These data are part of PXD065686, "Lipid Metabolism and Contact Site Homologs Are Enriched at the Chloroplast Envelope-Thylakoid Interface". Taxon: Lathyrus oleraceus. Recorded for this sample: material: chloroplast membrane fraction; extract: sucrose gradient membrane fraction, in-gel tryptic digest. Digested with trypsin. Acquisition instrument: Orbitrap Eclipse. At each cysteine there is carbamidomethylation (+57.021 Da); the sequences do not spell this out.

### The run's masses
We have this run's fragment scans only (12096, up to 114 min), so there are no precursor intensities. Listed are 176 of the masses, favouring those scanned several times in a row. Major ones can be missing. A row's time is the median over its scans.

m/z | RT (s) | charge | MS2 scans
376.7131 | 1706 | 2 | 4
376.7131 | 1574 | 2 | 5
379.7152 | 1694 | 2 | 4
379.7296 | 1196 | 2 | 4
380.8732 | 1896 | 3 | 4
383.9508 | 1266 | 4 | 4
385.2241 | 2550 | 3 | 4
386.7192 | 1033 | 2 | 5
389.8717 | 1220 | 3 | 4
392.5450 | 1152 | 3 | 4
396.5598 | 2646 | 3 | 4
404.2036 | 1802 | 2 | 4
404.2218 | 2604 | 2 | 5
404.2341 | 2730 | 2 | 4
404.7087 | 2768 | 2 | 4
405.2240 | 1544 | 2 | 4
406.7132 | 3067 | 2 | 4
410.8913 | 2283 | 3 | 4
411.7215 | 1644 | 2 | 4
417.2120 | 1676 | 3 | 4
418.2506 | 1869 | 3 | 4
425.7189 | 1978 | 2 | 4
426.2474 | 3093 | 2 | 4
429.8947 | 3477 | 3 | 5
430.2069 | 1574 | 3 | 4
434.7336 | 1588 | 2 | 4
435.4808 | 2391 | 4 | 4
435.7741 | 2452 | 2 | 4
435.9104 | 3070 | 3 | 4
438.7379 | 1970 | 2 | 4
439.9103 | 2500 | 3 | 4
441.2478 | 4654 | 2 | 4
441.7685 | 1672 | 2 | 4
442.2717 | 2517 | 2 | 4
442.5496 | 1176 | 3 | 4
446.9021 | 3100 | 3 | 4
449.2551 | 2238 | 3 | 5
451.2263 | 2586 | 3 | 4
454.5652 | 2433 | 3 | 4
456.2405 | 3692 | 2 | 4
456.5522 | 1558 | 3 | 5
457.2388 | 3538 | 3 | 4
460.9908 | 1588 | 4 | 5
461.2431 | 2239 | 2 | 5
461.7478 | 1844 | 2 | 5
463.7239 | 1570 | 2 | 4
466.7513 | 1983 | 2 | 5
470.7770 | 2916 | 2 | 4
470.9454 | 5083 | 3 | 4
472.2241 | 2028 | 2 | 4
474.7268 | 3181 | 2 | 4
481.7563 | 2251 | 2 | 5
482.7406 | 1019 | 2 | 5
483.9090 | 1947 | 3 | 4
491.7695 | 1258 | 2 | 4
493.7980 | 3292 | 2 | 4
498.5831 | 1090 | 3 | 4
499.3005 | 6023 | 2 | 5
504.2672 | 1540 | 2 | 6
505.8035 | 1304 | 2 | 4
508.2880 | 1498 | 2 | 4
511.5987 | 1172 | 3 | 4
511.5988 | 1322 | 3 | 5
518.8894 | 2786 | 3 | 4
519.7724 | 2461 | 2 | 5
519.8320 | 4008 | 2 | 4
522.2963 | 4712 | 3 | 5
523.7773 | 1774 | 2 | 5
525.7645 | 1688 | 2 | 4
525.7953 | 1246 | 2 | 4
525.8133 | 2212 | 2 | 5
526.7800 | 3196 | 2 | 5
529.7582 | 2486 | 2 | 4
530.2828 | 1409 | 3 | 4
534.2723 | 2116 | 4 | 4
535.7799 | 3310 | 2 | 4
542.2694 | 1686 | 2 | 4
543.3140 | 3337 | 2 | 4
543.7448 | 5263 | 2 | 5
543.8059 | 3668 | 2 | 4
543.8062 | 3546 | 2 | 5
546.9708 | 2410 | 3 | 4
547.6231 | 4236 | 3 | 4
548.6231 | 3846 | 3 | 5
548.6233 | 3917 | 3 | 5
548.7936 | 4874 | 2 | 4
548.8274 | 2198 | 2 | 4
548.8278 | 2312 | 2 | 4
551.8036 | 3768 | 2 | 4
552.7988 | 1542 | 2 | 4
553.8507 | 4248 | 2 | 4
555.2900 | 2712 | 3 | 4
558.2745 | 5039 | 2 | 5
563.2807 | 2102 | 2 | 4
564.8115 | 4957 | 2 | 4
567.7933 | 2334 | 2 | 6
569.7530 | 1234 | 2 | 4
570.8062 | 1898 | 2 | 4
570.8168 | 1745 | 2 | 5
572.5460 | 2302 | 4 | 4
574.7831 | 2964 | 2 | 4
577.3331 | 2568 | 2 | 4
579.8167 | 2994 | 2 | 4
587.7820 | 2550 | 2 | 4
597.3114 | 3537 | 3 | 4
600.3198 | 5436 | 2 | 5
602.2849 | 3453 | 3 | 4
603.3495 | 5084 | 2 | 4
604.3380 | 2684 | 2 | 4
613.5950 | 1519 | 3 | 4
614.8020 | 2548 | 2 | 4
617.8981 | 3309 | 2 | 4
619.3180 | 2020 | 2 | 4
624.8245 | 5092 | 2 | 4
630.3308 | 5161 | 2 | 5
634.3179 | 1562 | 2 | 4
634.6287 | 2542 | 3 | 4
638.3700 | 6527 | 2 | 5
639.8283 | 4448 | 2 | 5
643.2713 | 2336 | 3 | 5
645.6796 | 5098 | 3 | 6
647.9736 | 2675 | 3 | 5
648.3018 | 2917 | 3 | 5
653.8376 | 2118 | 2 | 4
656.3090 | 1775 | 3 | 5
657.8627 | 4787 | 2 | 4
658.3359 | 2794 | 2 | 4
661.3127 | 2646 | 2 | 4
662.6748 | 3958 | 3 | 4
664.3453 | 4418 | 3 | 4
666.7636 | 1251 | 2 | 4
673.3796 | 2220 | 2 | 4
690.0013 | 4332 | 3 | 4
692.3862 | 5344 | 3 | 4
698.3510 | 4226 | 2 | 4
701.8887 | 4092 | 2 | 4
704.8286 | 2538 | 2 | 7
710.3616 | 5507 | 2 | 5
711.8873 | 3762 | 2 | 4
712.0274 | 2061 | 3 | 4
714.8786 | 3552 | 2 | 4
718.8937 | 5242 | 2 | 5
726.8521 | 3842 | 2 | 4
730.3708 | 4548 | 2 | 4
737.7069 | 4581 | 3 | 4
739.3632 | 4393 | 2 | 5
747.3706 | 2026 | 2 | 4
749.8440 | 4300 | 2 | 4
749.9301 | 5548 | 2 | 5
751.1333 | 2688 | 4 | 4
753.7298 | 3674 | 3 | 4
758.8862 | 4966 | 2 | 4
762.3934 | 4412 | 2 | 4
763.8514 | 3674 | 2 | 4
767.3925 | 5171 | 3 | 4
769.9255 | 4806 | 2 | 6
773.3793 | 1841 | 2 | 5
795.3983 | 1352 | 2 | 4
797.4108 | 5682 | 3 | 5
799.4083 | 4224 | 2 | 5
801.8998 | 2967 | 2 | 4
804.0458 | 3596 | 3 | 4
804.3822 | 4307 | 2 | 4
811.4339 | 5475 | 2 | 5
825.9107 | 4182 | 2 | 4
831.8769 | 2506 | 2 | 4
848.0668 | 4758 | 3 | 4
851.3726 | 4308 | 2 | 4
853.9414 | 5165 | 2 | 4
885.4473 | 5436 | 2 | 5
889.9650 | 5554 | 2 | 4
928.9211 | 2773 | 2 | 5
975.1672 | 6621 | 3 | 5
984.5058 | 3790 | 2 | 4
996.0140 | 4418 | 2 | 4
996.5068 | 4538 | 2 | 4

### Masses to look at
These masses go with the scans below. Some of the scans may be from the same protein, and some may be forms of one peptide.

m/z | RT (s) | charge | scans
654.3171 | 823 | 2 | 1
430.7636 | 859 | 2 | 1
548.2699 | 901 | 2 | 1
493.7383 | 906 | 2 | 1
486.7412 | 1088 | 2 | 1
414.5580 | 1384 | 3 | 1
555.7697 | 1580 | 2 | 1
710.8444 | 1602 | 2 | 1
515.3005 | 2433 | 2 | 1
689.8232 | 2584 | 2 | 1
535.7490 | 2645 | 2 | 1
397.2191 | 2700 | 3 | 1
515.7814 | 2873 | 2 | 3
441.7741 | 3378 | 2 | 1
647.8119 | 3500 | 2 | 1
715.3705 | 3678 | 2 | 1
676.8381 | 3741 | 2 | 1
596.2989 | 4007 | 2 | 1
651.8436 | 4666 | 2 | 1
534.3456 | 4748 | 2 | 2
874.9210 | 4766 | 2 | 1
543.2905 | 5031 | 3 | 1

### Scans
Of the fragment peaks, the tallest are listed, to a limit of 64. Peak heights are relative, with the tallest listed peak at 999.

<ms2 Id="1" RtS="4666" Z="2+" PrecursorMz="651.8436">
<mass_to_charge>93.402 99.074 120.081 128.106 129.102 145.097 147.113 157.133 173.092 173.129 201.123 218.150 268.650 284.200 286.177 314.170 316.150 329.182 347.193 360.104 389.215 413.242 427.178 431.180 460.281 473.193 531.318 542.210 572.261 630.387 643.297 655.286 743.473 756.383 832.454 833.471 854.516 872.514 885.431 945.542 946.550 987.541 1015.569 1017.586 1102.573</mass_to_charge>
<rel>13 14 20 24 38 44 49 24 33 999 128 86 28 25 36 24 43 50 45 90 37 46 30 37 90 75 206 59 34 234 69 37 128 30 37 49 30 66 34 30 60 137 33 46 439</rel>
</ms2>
Shortlist:
* SIDDEIVALEAK 0.99
From: GrpE protein homolog (KIW84_032845, A0A9D4XVC0)
Marked peaks: y1 at 147.11 | y2 at 218.15 | y3 at 347.19 | y4 at 460.28 | y5 at 531.32 | y6 at 630.39 | y7 at 743.47 | y8 at 872.51 | y9 at 987.54 | y10 at 1102.57 | b2 at 201.12 | b3 at 316.15 | b4 at 431.18 | y1-H2O at 129.10 | y3-H2O at 329.18 | y8-H2O at 854.52 | b5-H2O at 542.21 | b6-H2O at 655.29 | a2 at 173.13 | int(IVA) at 284.20 | int(DDE) at 360.10 | int(EIVA) at 413.24 | int(IDDE) at 473.19

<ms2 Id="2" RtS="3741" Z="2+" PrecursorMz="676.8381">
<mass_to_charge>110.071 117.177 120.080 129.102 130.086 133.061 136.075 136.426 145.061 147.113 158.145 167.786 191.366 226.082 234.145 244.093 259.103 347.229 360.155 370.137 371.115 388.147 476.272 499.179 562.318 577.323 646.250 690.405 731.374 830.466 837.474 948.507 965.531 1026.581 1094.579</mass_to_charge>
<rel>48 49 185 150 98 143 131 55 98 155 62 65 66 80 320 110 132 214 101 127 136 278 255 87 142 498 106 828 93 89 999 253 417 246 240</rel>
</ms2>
Shortlist:
* SGNEQFLTELSK 0.99
From: Dolichyl-diphosphooligosaccharide--protein glycosyltransferase 48 kDa subunit (KIW84_074332, A0A9D4VS27)
Marked peaks: y1 at 147.11 | y2 at 234.15 | y3 at 347.23 | y4 at 476.27 | y5 at 577.32 | y6 at 690.41 | y7 at 837.47 | y8 at 965.53 | y9 at 1094.58 | b2 at 145.06 | b3 at 259.10 | b4 at 388.15 | y1-H2O at 129.10 | y1-NH3 at 130.09 | y8-NH3 at 948.51 | b4-H2O at 370.14 | b5-NH3 at 499.18 | b6-NH3 at 646.25 | int(NE-H2O) at 226.08 | int(NE) at 244.09 | F immonium at 120.08

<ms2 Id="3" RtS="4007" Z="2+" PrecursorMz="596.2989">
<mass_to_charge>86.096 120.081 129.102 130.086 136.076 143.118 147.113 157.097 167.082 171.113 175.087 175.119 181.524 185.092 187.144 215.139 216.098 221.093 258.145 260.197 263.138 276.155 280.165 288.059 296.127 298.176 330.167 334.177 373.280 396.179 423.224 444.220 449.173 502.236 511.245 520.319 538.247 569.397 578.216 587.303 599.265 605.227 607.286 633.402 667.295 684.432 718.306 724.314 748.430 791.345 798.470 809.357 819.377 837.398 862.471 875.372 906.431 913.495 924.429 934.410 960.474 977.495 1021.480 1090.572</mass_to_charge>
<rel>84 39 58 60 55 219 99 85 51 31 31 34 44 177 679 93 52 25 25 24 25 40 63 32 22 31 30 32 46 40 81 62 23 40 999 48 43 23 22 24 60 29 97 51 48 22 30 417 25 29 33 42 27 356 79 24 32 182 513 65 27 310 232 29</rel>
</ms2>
Shortlist:
* GLPSIGEDFEK 0.99
From: Protein LOW PSII ACCUMULATION 1 (KIW84_030999, A0A9D5B016)
Marked peaks: y1 at 147.11 | y2 at 276.16 | y3 at 423.22 | y4 at 538.25 | y5 at 667.30 | y6 at 724.31 | y7 at 837.40 | y8 at 924.43 | y9 at 1021.48 | y9++ at 511.25 | b2 at 171.11 | y1-H2O at 129.10 | y1-NH3 at 130.09 | y2-H2O at 258.15 | y9-H2O++ at 502.24 | a2 at 143.12 | int(PS-CO) at 157.10 | int(PS-H2O) at 167.08 | int(PS) at 185.09 | int(LPS-H2O) at 280.17 | int(LPS) at 298.18 | int(PSIGED) at 599.27 | L/I immonium at 86.10 | F immonium at 120.08

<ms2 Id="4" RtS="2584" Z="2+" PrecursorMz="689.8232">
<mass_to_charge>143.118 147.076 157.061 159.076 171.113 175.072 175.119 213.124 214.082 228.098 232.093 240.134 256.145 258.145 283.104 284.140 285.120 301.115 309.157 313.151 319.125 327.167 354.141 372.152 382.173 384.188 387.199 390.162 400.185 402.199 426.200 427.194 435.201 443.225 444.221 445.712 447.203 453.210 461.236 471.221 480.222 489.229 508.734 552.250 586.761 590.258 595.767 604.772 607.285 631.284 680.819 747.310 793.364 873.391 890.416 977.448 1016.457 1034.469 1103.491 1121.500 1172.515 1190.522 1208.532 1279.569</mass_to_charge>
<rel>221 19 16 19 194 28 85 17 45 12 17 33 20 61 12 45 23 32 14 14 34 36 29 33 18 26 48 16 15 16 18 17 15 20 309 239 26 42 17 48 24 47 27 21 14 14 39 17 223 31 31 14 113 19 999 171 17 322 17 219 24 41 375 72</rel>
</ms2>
Shortlist:
* VASSGSPWYGPDR 0.99
From: Chlorophyll a-b binding protein AB80, chloroplastic (AB80, P07371) (or a close relative)
Marked peaks: y1 at 175.12 | y3 at 387.20 | y4 at 444.22 | y5 at 607.29 | y6 at 793.36 | y7 at 890.42 | y7++ at 445.71 | y8 at 977.45 | y9 at 1034.47 | y10 at 1121.50 | y11 at 1208.53 | y11++ at 604.77 | y12 at 1279.57 | b2 at 171.11 | b3 at 258.15 | b5 at 402.20 | b6 at 489.23 | y4-NH3 at 427.19 | y5-NH3 at 590.26 | y7-NH3 at 873.39 | y8-H2O++ at 480.22 | y9-H2O at 1016.46 | y9-H2O++ at 508.73 | y10-H2O at 1103.49 | y10-H2O++ at 552.25 | y11-H2O at 1190.52 | y11-H2O++ at 595.77 | y12-H2O++ at 631.28 | b3-H2O at 240.13 | b4-H2O at 327.17 | b5-H2O at 384.19 | b6-H2O at 471.22 | a2 at 143.12 | a6 at 461.24 | p-H2O++ at 680.82 | int(SS-CO) at 147.08 | int(SS-H2O) at 157.06 | int(AS) at 159.08 | int(SS) at 175.07 | int(SSG-H2O) at 214.08 | int(SSG) at 232.09 | int(PW-CO) at 256.15 | int(PW) at 284.14 | int(SSGS) at 319.13 | int(PWY) at 447.20

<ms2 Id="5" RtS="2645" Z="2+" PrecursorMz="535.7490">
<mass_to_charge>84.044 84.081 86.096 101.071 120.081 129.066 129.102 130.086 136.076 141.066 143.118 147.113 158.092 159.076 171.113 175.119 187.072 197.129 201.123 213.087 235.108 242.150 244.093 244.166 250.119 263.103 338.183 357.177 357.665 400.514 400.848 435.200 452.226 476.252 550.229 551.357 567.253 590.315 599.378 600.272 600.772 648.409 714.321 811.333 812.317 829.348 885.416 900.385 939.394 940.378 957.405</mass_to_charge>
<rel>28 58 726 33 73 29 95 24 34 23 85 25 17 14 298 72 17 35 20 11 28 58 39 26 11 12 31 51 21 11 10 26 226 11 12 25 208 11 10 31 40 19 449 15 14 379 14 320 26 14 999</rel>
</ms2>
Shortlist:
* IGADFDNYR 0.99
From: GrpE protein homolog (KIW84_032845, A0A9D4XVC0)
Marked peaks: y1 at 175.12 | y2 at 338.18 | y3 at 452.23 | y4 at 567.25 | y5 at 714.32 | y5++ at 357.67 | y6 at 829.35 | y7 at 900.39 | y8 at 957.41 | b2 at 171.11 | b3 at 242.15 | b4 at 357.18 | y1-NH3 at 158.09 | y3-NH3 at 435.20 | y4-NH3 at 550.23 | y6-H2O at 811.33 | y6-NH3 at 812.32 | y8-H2O at 939.39 | y8-NH3 at 940.38 | a2 at 143.12 | int(GA-CO) at 101.07 | int(GA) at 129.07 | int(AD-CO) at 159.08 | int(AD) at 187.07 | int(DF-CO) at 235.11 | int(GAD) at 244.09 | int(DF) at 263.10 | L/I immonium at 86.10 | F immonium at 120.08 | Y immonium at 136.08

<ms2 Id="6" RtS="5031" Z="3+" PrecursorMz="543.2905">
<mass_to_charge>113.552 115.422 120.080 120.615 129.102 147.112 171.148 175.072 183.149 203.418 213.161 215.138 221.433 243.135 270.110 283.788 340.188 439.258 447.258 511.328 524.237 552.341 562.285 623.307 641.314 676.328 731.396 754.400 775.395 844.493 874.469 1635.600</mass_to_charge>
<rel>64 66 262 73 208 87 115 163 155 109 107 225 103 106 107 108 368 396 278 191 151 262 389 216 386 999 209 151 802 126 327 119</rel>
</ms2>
Shortlist:
* DSPLEVIVVNDSGGVK 0.90
From: Glyceraldehyde-3-phosphate dehydrogenase B, chloroplastic (GAPB, P12859)
Marked peaks: y1 at 147.11 | y5 at 447.26 | y6 at 562.29 | y7 at 676.33 | y8 at 775.40 | y9 at 874.47 | b6 at 641.31 | b7 at 754.40 | y1-H2O at 129.10 | b5-H2O at 524.24 | b6-H2O at 623.31 | a2 at 175.07 | int(VI) at 213.16 | int(LE-CO) at 215.14 | int(LE) at 243.14 | int(PLE) at 340.19 | int(PLEV) at 439.26 | int(PLEVI) at 552.34

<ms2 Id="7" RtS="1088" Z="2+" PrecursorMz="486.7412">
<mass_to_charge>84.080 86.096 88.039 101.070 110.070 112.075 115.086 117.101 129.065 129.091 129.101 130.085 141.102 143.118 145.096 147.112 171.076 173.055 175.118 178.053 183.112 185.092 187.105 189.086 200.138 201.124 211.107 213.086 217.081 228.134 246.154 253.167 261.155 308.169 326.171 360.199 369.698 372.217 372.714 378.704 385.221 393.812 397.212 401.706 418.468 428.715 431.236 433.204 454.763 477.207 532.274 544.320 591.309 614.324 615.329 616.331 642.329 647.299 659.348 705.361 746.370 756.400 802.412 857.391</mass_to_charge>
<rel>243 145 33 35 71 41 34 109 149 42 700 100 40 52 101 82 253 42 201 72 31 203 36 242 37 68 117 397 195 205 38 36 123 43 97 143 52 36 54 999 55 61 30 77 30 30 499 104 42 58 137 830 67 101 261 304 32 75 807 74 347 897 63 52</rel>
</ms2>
Shortlist:
* TDPDLANAR 0.99
From: Uroporphyrin-III C-methyltransferase (KIW84_071672, A0A9D4VL64)
Marked peaks: y1 at 175.12 | y2 at 246.15 | y3 at 360.20 | y4 at 431.24 | y5 at 544.32 | y6 at 659.35 | y7 at 756.40 | y7++ at 378.70 | b2 at 217.08 | y7-H2O++ at 369.70 | a2 at 189.09 | int(DP-CO) at 185.09 | int(DP) at 213.09 | int(PDL) at 326.17 | L/I immonium at 86.10 | D immonium at 88.04
Apparently also in the isolation window: VQVDVGDNK [z=2] - y1 at 147.11 | b2 at 228.13 | y2 at 261.16 | y4 at 433.20 | y5 at 532.27 | y6 at 647.30 | y7 at 746.37

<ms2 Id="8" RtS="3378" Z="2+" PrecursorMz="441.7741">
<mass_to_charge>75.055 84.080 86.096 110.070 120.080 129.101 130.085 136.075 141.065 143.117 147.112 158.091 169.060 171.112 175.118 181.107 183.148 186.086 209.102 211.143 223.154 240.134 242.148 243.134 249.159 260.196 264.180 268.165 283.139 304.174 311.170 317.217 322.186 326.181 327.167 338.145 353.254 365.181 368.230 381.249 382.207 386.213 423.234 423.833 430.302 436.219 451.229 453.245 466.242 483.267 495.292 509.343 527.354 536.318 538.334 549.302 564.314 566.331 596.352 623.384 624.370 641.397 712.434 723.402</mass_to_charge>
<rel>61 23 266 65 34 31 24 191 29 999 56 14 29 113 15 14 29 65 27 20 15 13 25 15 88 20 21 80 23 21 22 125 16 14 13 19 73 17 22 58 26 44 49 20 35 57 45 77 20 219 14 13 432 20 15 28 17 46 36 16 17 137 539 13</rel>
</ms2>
Shortlist:
* GIANPLGIK 0.99
From: Phospho-2-dehydro-3-deoxyheptonate aldolase (KIW84_015708, A0A9D5BRX0)
Marked peaks: y1 at 147.11 | y2 at 260.20 | y3 at 317.22 | y4 at 430.30 | y5 at 527.35 | y5++ at 264.18 | y6 at 641.40 | y7 at 712.43 | b2 at 171.11 | b3 at 242.15 | b5 at 453.25 | b6 at 566.33 | y1-H2O at 129.10 | y1-NH3 at 130.09 | y6-NH3 at 624.37 | b5-NH3 at 436.22 | b6-NH3 at 549.30 | a2 at 143.12 | a6 at 538.33 | int(AN-CO) at 158.09 | int(PL-CO) at 183.15 | int(AN) at 186.09 | int(PL) at 211.14 | int(PLG) at 268.17 | int(ANP) at 283.14 | int(PLGI) at 381.25 | int(NPLG) at 382.21 | K-NH3 immonium at 84.08 | L/I immonium at 86.10

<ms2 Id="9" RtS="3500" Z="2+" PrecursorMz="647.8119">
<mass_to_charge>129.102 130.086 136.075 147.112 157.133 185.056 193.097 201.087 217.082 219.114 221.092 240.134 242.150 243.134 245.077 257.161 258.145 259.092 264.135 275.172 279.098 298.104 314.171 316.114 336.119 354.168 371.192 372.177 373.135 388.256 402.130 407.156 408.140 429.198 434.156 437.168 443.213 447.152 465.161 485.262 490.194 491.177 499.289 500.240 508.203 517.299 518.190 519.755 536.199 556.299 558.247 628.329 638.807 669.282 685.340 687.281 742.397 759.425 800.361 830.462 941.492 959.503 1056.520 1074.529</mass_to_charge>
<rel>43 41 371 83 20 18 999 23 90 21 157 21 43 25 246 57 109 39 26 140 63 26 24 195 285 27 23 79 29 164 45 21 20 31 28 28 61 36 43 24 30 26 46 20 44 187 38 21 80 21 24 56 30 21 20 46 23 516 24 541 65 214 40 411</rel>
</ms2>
Shortlist:
* GYDEAIEELQK 0.99
From: Carbonic anhydrase, chloroplastic (P17067)
Marked peaks: y1 at 147.11 | y2 at 275.17 | y3 at 388.26 | y4 at 517.30 | y6 at 759.43 | y7 at 830.46 | y8 at 959.50 | y9 at 1074.53 | b2 at 221.09 | b3 at 336.12 | b4 at 465.16 | b5 at 536.20 | y1-H2O at 129.10 | y1-NH3 at 130.09 | y2-H2O at 257.16 | y2-NH3 at 258.15 | y4-H2O at 499.29 | y5-H2O at 628.33 | y6-NH3 at 742.40 | y8-H2O at 941.49 | y9-H2O at 1056.52 | b4-H2O at 447.15 | b5-H2O at 518.19 | a2 at 193.10 | a4 at 437.17 | a5 at 508.20 | p-H2O++ at 638.81 | int(EA) at 201.09 | int(DE-CO) at 217.08 | int(LQ) at 242.15 | int(IE) at 243.13 | int(DE) at 245.08 | int(EE) at 259.09 | int(YD) at 279.10 | int(DEA-H2O) at 298.10 | int(EAI) at 314.17 | int(DEA) at 316.11 | int(IEE-H2O) at 354.17 | int(ELQ) at 371.19 | int(IEE) at 372.18 | int(YDE) at 408.14 | int(DEAI) at 429.20 | int(EAIE) at 443.21 | int(IEEL) at 485.26 | Y immonium at 136.08

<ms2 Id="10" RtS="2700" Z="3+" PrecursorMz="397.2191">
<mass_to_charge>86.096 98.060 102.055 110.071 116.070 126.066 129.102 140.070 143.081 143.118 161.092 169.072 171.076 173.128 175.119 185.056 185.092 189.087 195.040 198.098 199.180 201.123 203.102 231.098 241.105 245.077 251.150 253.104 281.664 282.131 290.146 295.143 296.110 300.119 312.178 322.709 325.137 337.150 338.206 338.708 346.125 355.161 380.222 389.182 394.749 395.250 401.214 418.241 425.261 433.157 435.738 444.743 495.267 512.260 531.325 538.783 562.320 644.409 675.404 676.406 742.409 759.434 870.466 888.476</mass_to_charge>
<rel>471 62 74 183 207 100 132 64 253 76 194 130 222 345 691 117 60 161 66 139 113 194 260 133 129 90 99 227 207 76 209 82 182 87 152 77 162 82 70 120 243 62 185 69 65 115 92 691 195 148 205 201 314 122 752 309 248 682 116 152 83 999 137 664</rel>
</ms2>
Shortlist:
* LSTEDLIKDR 0.99
From: Acetyl-coenzyme A carboxylase carboxyl transferase subunit alpha, chloroplastic (ACCA, Q41008)
Marked peaks: y1 at 175.12 | y2 at 290.15 | y3 at 418.24 | y4 at 531.33 | y5 at 644.41 | y5++ at 322.71 | y6 at 759.43 | y6++ at 380.22 | y7 at 888.48 | y7++ at 444.74 | y8++ at 495.27 | y9++ at 538.78 | b2 at 201.12 | y3-NH3 at 401.21 | y6-NH3 at 742.41 | y7-H2O at 870.47 | y7-H2O++ at 435.74 | a2 at 173.13 | int(ST-CO) at 161.09 | int(ST-H2O) at 171.08 | int(ST) at 189.09 | int(TE-CO) at 203.10 | int(TE) at 231.10 | int(ED) at 245.08 | int(TED) at 346.13 | int(STED) at 433.16 | L/I immonium at 86.10 | E immonium at 102.06

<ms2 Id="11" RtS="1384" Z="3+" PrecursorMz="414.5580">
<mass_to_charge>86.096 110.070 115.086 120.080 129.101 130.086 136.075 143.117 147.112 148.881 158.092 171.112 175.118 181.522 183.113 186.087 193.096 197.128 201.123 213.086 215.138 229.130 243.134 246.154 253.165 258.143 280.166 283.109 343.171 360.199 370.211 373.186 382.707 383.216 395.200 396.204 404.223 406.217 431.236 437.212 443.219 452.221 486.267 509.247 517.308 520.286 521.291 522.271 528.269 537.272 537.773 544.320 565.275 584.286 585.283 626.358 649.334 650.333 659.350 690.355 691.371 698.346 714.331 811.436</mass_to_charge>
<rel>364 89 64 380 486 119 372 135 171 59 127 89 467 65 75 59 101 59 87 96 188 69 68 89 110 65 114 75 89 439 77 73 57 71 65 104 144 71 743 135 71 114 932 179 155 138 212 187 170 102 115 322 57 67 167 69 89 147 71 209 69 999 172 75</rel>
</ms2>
Relative to scan 7, this peptide measures about 269.18 Da heavier. Shared peaks include that scan's y1, y2, y3, y4, y5 and y6. Shifted by that mass: scan 7's b2 to 486.27 (b4 here).
Shortlist:
* IRTDPDLANAR 0.99
From: Uroporphyrin-III C-methyltransferase (KIW84_071672, A0A9D4VL64)
Marked peaks: y1 at 175.12 | y2 at 246.15 | y3 at 360.20 | y4 at 431.24 | y5 at 544.32 | y6 at 659.35 | b4 at 486.27 | b6 at 698.35 | b7 at 811.44 | b7++ at 406.22 | y1-NH3 at 158.09 | y2-NH3 at 229.13 | y3-NH3 at 343.17 | b2-NH3 at 253.17 | int(AN) at 186.09 | int(DP) at 213.09 | int(LANA) at 370.21 | int(RTD) at 373.19 | L/I immonium at 86.10

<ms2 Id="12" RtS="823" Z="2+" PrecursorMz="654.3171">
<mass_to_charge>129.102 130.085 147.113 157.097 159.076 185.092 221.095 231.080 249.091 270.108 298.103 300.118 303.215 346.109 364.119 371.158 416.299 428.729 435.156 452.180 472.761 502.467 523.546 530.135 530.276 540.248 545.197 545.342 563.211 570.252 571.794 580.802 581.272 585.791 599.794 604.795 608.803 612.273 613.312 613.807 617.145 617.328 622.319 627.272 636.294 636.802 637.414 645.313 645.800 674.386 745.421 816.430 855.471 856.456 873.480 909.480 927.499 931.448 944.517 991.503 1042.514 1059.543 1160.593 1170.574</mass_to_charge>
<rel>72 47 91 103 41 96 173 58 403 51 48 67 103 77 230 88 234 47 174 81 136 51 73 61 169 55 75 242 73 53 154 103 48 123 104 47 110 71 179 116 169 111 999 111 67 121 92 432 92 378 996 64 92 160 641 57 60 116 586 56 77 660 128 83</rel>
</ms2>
Shortlist:
* M[+15.9949]TDAQAEELRK 0.99
From: Ferrochelatase (KIW84_071082, A0A9D4VIH0)
Marked peaks: y1 at 147.11 | y2 at 303.22 | y3 at 416.30 | y4 at 545.34 | y5 at 674.39 | y6 at 745.42 | y7 at 873.48 | y8 at 944.52 | y8++ at 472.76 | y9 at 1059.54 | y9++ at 530.28 | y10 at 1160.59 | y10++ at 580.80 | b2 at 249.09 | b3 at 364.12 | b4 at 435.16 | b5 at 563.21 | y1-H2O at 129.10 | y1-NH3 at 130.09 | y7-H2O at 855.47 | y7-NH3 at 856.46 | y7-NH3++ at 428.73 | y8-NH3 at 927.50 | y9-NH3 at 1042.51 | y10-H2O++ at 571.79 | b2-CH4SO at 185.09 | b2-H2O at 231.08 | b3-CH4SO at 300.12 | b3-H2O at 346.11 | b4-CH4SO at 371.16 | b6-CH4SO at 570.25 | a2 at 221.10 | p-CH4SO++ at 622.32 | p-H2O++ at 645.31 | p-NH3++ at 645.80

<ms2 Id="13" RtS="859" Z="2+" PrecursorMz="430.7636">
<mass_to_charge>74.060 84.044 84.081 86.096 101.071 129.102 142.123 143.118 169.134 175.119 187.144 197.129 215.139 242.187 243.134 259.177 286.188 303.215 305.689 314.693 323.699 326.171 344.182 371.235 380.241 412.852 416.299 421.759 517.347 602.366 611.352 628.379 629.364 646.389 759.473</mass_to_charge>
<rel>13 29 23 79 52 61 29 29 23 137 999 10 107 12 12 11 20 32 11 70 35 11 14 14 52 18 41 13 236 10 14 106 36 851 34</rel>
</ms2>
Shortlist:
* TIETLKR 0.99
From: Acetyl-coenzyme A carboxylase carboxyl transferase subunit alpha, chloroplastic (ACCA, Q41008)
Marked peaks: y1 at 175.12 | y2 at 303.22 | y3 at 416.30 | y4 at 517.35 | y4++ at 259.18 | y5 at 646.39 | y5++ at 323.70 | y6 at 759.47 | y6++ at 380.24 | b2 at 215.14 | b3 at 344.18 | y2-NH3 at 286.19 | y5-H2O at 628.38 | y5-NH3 at 629.36 | y5-H2O++ at 314.69 | y6-H2O++ at 371.24 | b2-H2O at 197.13 | b3-H2O at 326.17 | a1 at 74.06 | a2 at 187.14 | p-H2O++ at 421.76 | int(LK) at 242.19 | int(IE) at 243.13 | E-H2O immonium at 84.04 | K-NH3 immonium at 84.08 | L/I immonium at 86.10

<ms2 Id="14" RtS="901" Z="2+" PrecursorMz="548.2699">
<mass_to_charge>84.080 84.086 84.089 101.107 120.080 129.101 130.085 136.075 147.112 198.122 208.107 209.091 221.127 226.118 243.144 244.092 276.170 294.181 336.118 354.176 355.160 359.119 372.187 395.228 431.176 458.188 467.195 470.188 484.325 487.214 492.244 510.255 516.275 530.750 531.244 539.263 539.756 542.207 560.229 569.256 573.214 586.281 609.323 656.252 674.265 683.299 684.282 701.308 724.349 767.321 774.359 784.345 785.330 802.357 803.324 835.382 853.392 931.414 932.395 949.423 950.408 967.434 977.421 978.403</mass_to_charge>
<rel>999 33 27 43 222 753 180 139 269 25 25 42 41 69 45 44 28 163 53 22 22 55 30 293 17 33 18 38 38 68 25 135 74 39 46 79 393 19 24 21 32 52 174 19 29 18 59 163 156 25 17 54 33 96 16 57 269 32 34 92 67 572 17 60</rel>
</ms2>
Shortlist:
* KNEDVDTFK 0.99
From: Uncharacterized protein (KIW84_042323, A0A9D4XFB2)
Marked peaks: y1 at 147.11 | y2 at 294.18 | y3 at 395.23 | y4 at 510.26 | y5 at 609.32 | y6 at 724.35 | y7 at 853.39 | y8 at 967.43 | b2 at 243.14 | b3 at 372.19 | b4 at 487.21 | b5 at 586.28 | b6 at 701.31 | b7 at 802.36 | b8 at 949.42 | y1-H2O at 129.10 | y1-NH3 at 130.09 | y2-H2O at 276.17 | y4-H2O at 492.24 | y7-H2O at 835.38 | y8-NH3 at 950.41 | b2-NH3 at 226.12 | b3-H2O at 354.18 | b3-NH3 at 355.16 | b4-NH3 at 470.19 | b5-NH3 at 569.26 | b6-H2O at 683.30 | b6-NH3 at 684.28 | b7-H2O at 784.35 | b7-NH3 at 785.33 | b8-H2O at 931.41 | b8-NH3 at 932.40 | a1 at 101.11 | a7 at 774.36 | p-H2O++ at 539.26 | p-NH3++ at 539.76 | int(NE) at 244.09 | int(NED) at 359.12 | int(DVDT) at 431.18 | int(NEDV) at 458.19 | K-NH3 immonium at 84.08 | F immonium at 120.08

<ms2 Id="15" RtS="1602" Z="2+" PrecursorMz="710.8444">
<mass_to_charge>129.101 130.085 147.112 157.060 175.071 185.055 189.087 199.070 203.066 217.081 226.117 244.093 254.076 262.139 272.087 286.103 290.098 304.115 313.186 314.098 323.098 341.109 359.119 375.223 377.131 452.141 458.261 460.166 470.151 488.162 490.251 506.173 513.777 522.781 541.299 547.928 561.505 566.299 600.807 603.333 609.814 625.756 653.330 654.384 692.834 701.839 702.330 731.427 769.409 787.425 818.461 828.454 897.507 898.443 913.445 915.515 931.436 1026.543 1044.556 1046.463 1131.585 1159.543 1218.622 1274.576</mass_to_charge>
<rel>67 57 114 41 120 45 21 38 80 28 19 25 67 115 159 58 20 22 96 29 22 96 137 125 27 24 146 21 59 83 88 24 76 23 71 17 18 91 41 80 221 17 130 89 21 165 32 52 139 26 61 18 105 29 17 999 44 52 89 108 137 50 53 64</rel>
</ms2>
Shortlist:
* DSSSEPSKLDLDK 0.99
From: Acetyl-coenzyme A carboxylase carboxyl transferase subunit alpha, chloroplastic (ACCA, Q41008)
Marked peaks: y1 at 147.11 | y2 at 262.14 | y3 at 375.22 | y4 at 490.25 | y5 at 603.33 | y6 at 731.43 | y7 at 818.46 | y8 at 915.52 | y8++ at 458.26 | y9 at 1044.56 | y9++ at 522.78 | y10 at 1131.59 | y10++ at 566.30 | y11 at 1218.62 | y11++ at 609.81 | y12++ at 653.33 | b2 at 203.07 | b3 at 290.10 | b4 at 377.13 | b5 at 506.17 | b9 at 931.44 | b10 at 1046.46 | b11 at 1159.54 | b12 at 1274.58 | y1-H2O at 129.10 | y1-NH3 at 130.09 | y8-H2O at 897.51 | y9-H2O at 1026.54 | y9-H2O++ at 513.78 | y11-H2O++ at 600.81 | b2-H2O at 185.06 | b3-H2O at 272.09 | b4-H2O at 359.12 | b5-H2O at 488.16 | a2 at 175.07 | p-H2O++ at 701.84 | p-NH3++ at 702.33 | int(SE-CO) at 189.09 | int(SE-H2O) at 199.07 | int(SE) at 217.08 | int(SSE-H2O) at 286.10 | int(SSE) at 304.12 | int(PSK) at 313.19 | int(PSKLD) at 541.30 | int(PSKLDL) at 654.38

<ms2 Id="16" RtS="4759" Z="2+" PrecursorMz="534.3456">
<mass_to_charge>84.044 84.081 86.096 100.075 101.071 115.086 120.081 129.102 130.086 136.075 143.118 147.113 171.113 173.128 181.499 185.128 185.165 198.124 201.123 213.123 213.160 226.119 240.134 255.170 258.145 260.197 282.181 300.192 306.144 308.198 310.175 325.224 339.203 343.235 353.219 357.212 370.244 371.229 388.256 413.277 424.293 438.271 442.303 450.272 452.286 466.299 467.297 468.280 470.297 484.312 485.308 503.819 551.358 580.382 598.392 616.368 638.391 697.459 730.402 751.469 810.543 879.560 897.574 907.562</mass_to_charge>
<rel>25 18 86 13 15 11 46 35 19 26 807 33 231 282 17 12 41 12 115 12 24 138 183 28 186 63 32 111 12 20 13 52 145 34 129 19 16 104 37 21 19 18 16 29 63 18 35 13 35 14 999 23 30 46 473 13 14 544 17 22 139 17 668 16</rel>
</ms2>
Shortlist:
* AVSLVLPQLK 0.99
From: Glyceraldehyde-3-phosphate dehydrogenase B, chloroplastic (GAPB, P12859)
Marked peaks: y1 at 147.11 | y2 at 260.20 | y3 at 388.26 | y4 at 485.31 | y5 at 598.39 | y6 at 697.46 | y7 at 810.54 | y8 at 897.57 | b2 at 171.11 | b3 at 258.15 | b4 at 371.23 | b5 at 470.30 | y1-H2O at 129.10 | y1-NH3 at 130.09 | y3-H2O at 370.24 | y4-H2O at 467.30 | y4-NH3 at 468.28 | y8-H2O at 879.56 | b3-H2O at 240.13 | b4-H2O at 353.22 | b5-H2O at 452.29 | a2 at 143.12 | a4 at 343.24 | a5 at 442.30 | int(SL-CO) at 173.13 | int(LV-CO) at 185.17 | int(PQ-CO) at 198.12 | int(SL) at 201.12 | int(LV) at 213.16 | int(PQ) at 226.12 | int(VSL-H2O) at 282.18 | int(VSL) at 300.19 | int(LPQ) at 339.20 | int(SLVL) at 413.28 | int(VLPQ) at 438.27 | Q-NH3 immonium at 84.04 | K-NH3 immonium at 84.08 | L/I immonium at 86.10 | Q immonium at 101.07

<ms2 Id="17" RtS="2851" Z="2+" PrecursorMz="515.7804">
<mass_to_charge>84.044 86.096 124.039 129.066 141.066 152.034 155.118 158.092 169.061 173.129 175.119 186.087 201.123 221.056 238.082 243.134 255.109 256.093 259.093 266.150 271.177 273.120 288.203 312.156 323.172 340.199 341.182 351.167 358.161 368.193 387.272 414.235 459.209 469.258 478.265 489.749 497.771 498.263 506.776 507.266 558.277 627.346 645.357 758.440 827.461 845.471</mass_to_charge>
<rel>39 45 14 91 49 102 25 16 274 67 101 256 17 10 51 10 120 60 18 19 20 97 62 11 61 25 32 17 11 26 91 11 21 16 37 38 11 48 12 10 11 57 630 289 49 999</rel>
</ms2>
Shortlist:
* GQSIEEVLR 0.99
From: Uncharacterized protein (KIW84_061211, A0A9D5A426)
Marked peaks: y1 at 175.12 | y2 at 288.20 | y3 at 387.27 | y5 at 645.36 | y6 at 758.44 | y7 at 845.47 | b2 at 186.09 | b3 at 273.12 | y2-NH3 at 271.18 | y5-H2O at 627.35 | y7-H2O at 827.46 | y7-H2O++ at 414.24 | y8-H2O++ at 478.27 | b2-NH3 at 169.06 | b3-H2O at 255.11 | b3-NH3 at 256.09 | b4-H2O at 368.19 | a2 at 158.09 | p-H2O++ at 506.78 | p-NH3++ at 507.27 | int(SI-CO) at 173.13 | int(SI) at 201.12 | int(IE) at 243.13 | int(EE) at 259.09 | int(EEV) at 358.16 | int(SIEE) at 459.21 | E-H2O immonium at 84.04 | L/I immonium at 86.10

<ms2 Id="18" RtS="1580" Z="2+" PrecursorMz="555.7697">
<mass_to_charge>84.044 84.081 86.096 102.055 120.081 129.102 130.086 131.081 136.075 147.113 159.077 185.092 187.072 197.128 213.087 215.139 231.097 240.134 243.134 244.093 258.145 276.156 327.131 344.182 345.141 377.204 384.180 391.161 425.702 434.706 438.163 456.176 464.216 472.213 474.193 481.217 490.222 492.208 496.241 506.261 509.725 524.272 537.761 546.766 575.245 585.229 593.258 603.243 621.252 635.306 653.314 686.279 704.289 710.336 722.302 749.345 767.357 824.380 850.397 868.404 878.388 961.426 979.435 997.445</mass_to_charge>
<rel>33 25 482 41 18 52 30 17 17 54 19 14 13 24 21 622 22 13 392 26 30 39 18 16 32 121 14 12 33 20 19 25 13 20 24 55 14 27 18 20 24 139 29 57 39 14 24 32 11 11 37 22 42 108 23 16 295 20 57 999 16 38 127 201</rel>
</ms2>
Shortlist:
* IETGGEFTEK 0.99
From: Uroporphyrin-III C-methyltransferase (KIW84_071672, A0A9D4VL64)
Marked peaks: y1 at 147.11 | y2 at 276.16 | y3 at 377.20 | y4 at 524.27 | y5 at 653.31 | y6 at 710.34 | y7 at 767.36 | y7++ at 384.18 | y8 at 868.40 | y8++ at 434.71 | y9 at 997.45 | b2 at 243.13 | b3 at 344.18 | y1-H2O at 129.10 | y1-NH3 at 130.09 | y2-H2O at 258.15 | y4-H2O at 506.26 | y5-H2O at 635.31 | y7-H2O at 749.35 | y8-H2O at 850.40 | y8-H2O++ at 425.70 | y9-H2O at 979.44 | y9-H2O++ at 490.22 | a2 at 215.14 | p-H2O++ at 546.77 | int(TG-CO) at 131.08 | int(TG) at 159.08 | int(GE) at 187.07 | int(ET-H2O) at 213.09 | int(ET) at 231.10 | int(GGE) at 244.09 | int(ETGG) at 345.14 | int(GGEF) at 391.16 | E-H2O immonium at 84.04 | K-NH3 immonium at 84.08 | L/I immonium at 86.10 | E immonium at 102.06 | F immonium at 120.08

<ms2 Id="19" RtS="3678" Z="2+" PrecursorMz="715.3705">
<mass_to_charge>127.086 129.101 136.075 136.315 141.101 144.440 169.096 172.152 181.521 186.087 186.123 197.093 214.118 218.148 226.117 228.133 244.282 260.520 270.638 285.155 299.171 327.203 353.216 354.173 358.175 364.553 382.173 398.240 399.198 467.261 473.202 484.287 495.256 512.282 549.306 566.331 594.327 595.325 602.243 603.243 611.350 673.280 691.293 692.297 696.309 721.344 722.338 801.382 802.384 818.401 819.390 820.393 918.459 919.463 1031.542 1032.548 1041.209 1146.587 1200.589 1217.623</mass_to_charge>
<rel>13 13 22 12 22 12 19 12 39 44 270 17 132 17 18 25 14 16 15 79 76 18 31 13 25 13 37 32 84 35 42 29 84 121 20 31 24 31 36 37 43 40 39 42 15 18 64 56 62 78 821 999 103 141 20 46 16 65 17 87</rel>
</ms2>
Shortlist:
* NVANLVPPYDQ[+0.9840]AK 0.90
From: Carbonic anhydrase, chloroplastic (P17067)
Marked peaks: y2 at 218.15 | y6 at 722.34 | y7 at 819.39 | y8 at 918.46 | y9 at 1031.54 | b2 at 214.12 | b3 at 285.16 | b4 at 399.20 | b5 at 512.28 | b6 at 611.35 | y1-H2O at 129.10 | y7-H2O at 801.38 | b2-NH3 at 197.09 | b4-NH3 at 382.17 | b5-NH3 at 495.26 | b6-NH3 at 594.33 | a2 at 186.12 | a5 at 484.29 | int(AN) at 186.09 | int(NL) at 228.13 | int(ANL) at 299.17 | int(NLV) at 327.20 | int(PPY) at 358.18 | int(VANL) at 398.24 | int(PPYD) at 473.20 | int(PPYDQ[+0.9840]) at 602.24 | int(PPYDQ[+0.9840]A) at 673.28 | Y immonium at 136.08

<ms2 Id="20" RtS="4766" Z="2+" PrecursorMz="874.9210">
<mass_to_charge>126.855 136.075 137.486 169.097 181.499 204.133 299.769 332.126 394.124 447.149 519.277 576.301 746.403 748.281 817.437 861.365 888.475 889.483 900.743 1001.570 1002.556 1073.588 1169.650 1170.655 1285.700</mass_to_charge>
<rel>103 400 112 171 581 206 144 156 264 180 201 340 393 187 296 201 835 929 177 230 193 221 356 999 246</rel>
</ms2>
Shortlist:
* EGYDDPAIAAGLGSIDGK 0.90
From: Acetyl-coenzyme A carboxylase carboxyl transferase subunit alpha, chloroplastic (ACCA, Q41008)
Marked peaks: y2 at 204.13 | y5 at 519.28 | y6 at 576.30 | y8 at 746.40 | y9 at 817.44 | y10 at 888.48 | y11 at 1001.57 | y13 at 1169.65 | b7 at 748.28 | b8 at 861.37 | b3-H2O at 332.13 | b4-H2O at 447.15 | int(PA) at 169.10 | int(YDD) at 394.12 | Y immonium at 136.08 | y10 iso1 at 889.48

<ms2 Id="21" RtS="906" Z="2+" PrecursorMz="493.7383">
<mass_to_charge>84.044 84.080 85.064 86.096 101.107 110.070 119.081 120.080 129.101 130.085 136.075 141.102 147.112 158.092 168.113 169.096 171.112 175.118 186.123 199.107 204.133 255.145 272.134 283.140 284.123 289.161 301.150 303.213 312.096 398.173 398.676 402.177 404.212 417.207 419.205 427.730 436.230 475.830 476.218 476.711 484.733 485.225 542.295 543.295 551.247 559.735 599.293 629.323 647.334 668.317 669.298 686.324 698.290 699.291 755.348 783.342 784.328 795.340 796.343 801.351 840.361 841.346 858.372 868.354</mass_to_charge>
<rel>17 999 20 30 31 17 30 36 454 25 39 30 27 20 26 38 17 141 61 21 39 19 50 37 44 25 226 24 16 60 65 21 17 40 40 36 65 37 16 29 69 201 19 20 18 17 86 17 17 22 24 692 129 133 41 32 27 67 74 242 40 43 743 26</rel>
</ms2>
Shortlist:
* KGN[+0.9840]SYFNR 0.99
From: ATP synthase gamma chain, chloroplastic (ATPC, P28552)
Marked peaks: y1 at 175.12 | y2 at 289.16 | y3 at 436.23 | y4 at 599.29 | y5 at 686.32 | y6 at 801.35 | y7 at 858.37 | b2 at 186.12 | b3 at 301.15 | b5 at 551.25 | y1-NH3 at 158.09 | y2-NH3 at 272.13 | y3-NH3 at 419.21 | y5-H2O at 668.32 | y5-NH3 at 669.30 | y6-H2O at 783.34 | y6-NH3 at 784.33 | y7-H2O at 840.36 | y7-NH3 at 841.35 | b2-H2O at 168.11 | b2-NH3 at 169.10 | b3-H2O at 283.14 | b3-NH3 at 284.12 | a1 at 101.11 | p-H2O++ at 484.73 | p-NH3++ at 485.23 | int(SYF) at 398.17 | K-NH3 immonium at 84.08 | F immonium at 120.08 | Y immonium at 136.08

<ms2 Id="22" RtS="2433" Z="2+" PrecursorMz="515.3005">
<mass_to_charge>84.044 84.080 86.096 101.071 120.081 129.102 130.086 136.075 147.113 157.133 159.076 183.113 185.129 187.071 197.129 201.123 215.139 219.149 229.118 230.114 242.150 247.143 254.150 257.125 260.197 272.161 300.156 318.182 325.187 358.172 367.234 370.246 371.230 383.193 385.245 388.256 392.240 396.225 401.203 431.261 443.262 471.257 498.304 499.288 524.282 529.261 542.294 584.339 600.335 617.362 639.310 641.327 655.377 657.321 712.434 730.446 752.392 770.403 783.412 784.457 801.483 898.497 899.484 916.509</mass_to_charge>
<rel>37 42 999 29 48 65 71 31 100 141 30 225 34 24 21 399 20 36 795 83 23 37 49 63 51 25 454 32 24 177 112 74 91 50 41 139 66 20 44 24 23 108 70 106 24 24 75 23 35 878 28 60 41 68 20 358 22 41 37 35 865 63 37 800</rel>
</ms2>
Shortlist:
* IDALTQQIK 0.99
From: Acetyl-coenzyme A carboxylase carboxyl transferase subunit alpha, chloroplastic (ACCA, Q41008)
Marked peaks: y1 at 147.11 | y2 at 260.20 | y3 at 388.26 | y5 at 617.36 | y6 at 730.45 | y7 at 801.48 | y8 at 916.51 | b2 at 229.12 | b3 at 300.16 | b7 at 770.40 | y1-H2O at 129.10 | y1-NH3 at 130.09 | y3-H2O at 370.25 | y3-NH3 at 371.23 | y4-H2O at 498.30 | y4-NH3 at 499.29 | y5-NH3 at 600.34 | y6-H2O at 712.43 | y7-NH3 at 784.46 | y7-H2O++ at 392.24 | y8-H2O at 898.50 | y8-NH3 at 899.48 | b7-H2O at 752.39 | a2 at 201.12 | a3 at 272.16 | int(AL-CO) at 157.13 | int(DA-CO) at 159.08 | int(AL) at 185.13 | int(DA) at 187.07 | int(LT-H2O) at 197.13 | int(LT) at 215.14 | int(TQ) at 230.11 | int(QI) at 242.15 | int(QQ) at 257.13 | int(TQQ) at 358.17 | int(DALT) at 401.20 | int(LTQQ) at 471.26 | Q-NH3 immonium at 84.04 | K-NH3 immonium at 84.08 | L/I immonium at 86.10 | Q immonium at 101.07

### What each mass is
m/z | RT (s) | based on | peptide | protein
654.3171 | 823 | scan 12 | M[+15.9949]TDAQAEELRK | Ferrochelatase (A0A9D4VIH0)
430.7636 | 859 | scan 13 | TIETLKR | ACCA
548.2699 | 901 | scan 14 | KNEDVDTFK | Uncharacterized protein (A0A9D4XFB2)
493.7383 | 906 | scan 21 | KGN[+0.9840]SYFNR | ATPC
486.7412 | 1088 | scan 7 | TDPDLANAR | Uroporphyrin-III C-methyltransferase (A0A9D4VL64)
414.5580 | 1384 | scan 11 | IRTDPDLANAR | Uroporphyrin-III C-methyltransferase (A0A9D4VL64)
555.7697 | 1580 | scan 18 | IETGGEFTEK | Uroporphyrin-III C-methyltransferase (A0A9D4VL64)
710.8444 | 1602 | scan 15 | DSSSEPSKLDLDK | ACCA
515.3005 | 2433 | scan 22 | IDALTQQIK | ACCA
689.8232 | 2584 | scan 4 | VASSGSPWYGPDR | AB80 (or a close relative)
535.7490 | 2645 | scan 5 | IGADFDNYR | GrpE protein homolog (A0A9D4XVC0)
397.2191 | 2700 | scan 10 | LSTEDLIKDR | ACCA
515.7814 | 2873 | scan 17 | GQSIEEVLR | Uncharacterized protein (A0A9D5A426)
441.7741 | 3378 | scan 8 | GIANPLGIK | Phospho-2-dehydro-3-deoxyheptonate aldolase (A0A9D5BRX0)
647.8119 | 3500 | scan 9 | GYDEAIEELQK | Carbonic anhydrase, chloroplastic (P17067)
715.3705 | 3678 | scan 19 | NVANLVPPYDQ[+0.9840]AK | Carbonic anhydrase, chloroplastic (P17067)
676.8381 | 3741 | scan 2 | SGNEQFLTELSK | Dolichyl-diphosphooligosaccharide--protein glycosyltransferase 48 kDa subunit (A0A9D4VS27)
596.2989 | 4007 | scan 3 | GLPSIGEDFEK | Protein LOW PSII ACCUMULATION 1 (A0A9D5B016)
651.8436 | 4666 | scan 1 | SIDDEIVALEAK | GrpE protein homolog (A0A9D4XVC0)
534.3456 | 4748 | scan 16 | AVSLVLPQLK | GAPB
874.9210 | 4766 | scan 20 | EGYDDPAIAAGLGSIDGK | ACCA
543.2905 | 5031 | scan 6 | DSPLEVIVVNDSGGVK | GAPB

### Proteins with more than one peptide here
- Scans 1 and 5: 2 peptides of GrpE protein homolog (KIW84_032845, A0A9D4XVC0). These scans cover residues 137-148 and 166-174 of its 329 residues.
- Scans 6 and 16: 2 peptides of Glyceraldehyde-3-phosphate dehydrogenase B, chloroplastic (GAPB, P12859). These scans cover residues 109-124 and 302-311 of its 451 residues.
- Scans 7, 11 and 18: 3 peptides of Uroporphyrin-III C-methyltransferase (KIW84_071672, A0A9D4VL64). These scans cover residues 211-220 and 328-338 of its 373 residues.
- Scans 9 and 19: 2 peptides of Carbonic anhydrase, chloroplastic (P17067). These scans cover residues 73-83 and 182-194 of its 328 residues.
- Scans 10, 13, 15, 20 and 22: 5 peptides of Acetyl-coenzyme A carboxylase carboxyl transferase subunit alpha, chloroplastic (ACCA, Q41008). These scans cover residues 178-195, 384-393, 570-589 and 824-832 of its 875 residues.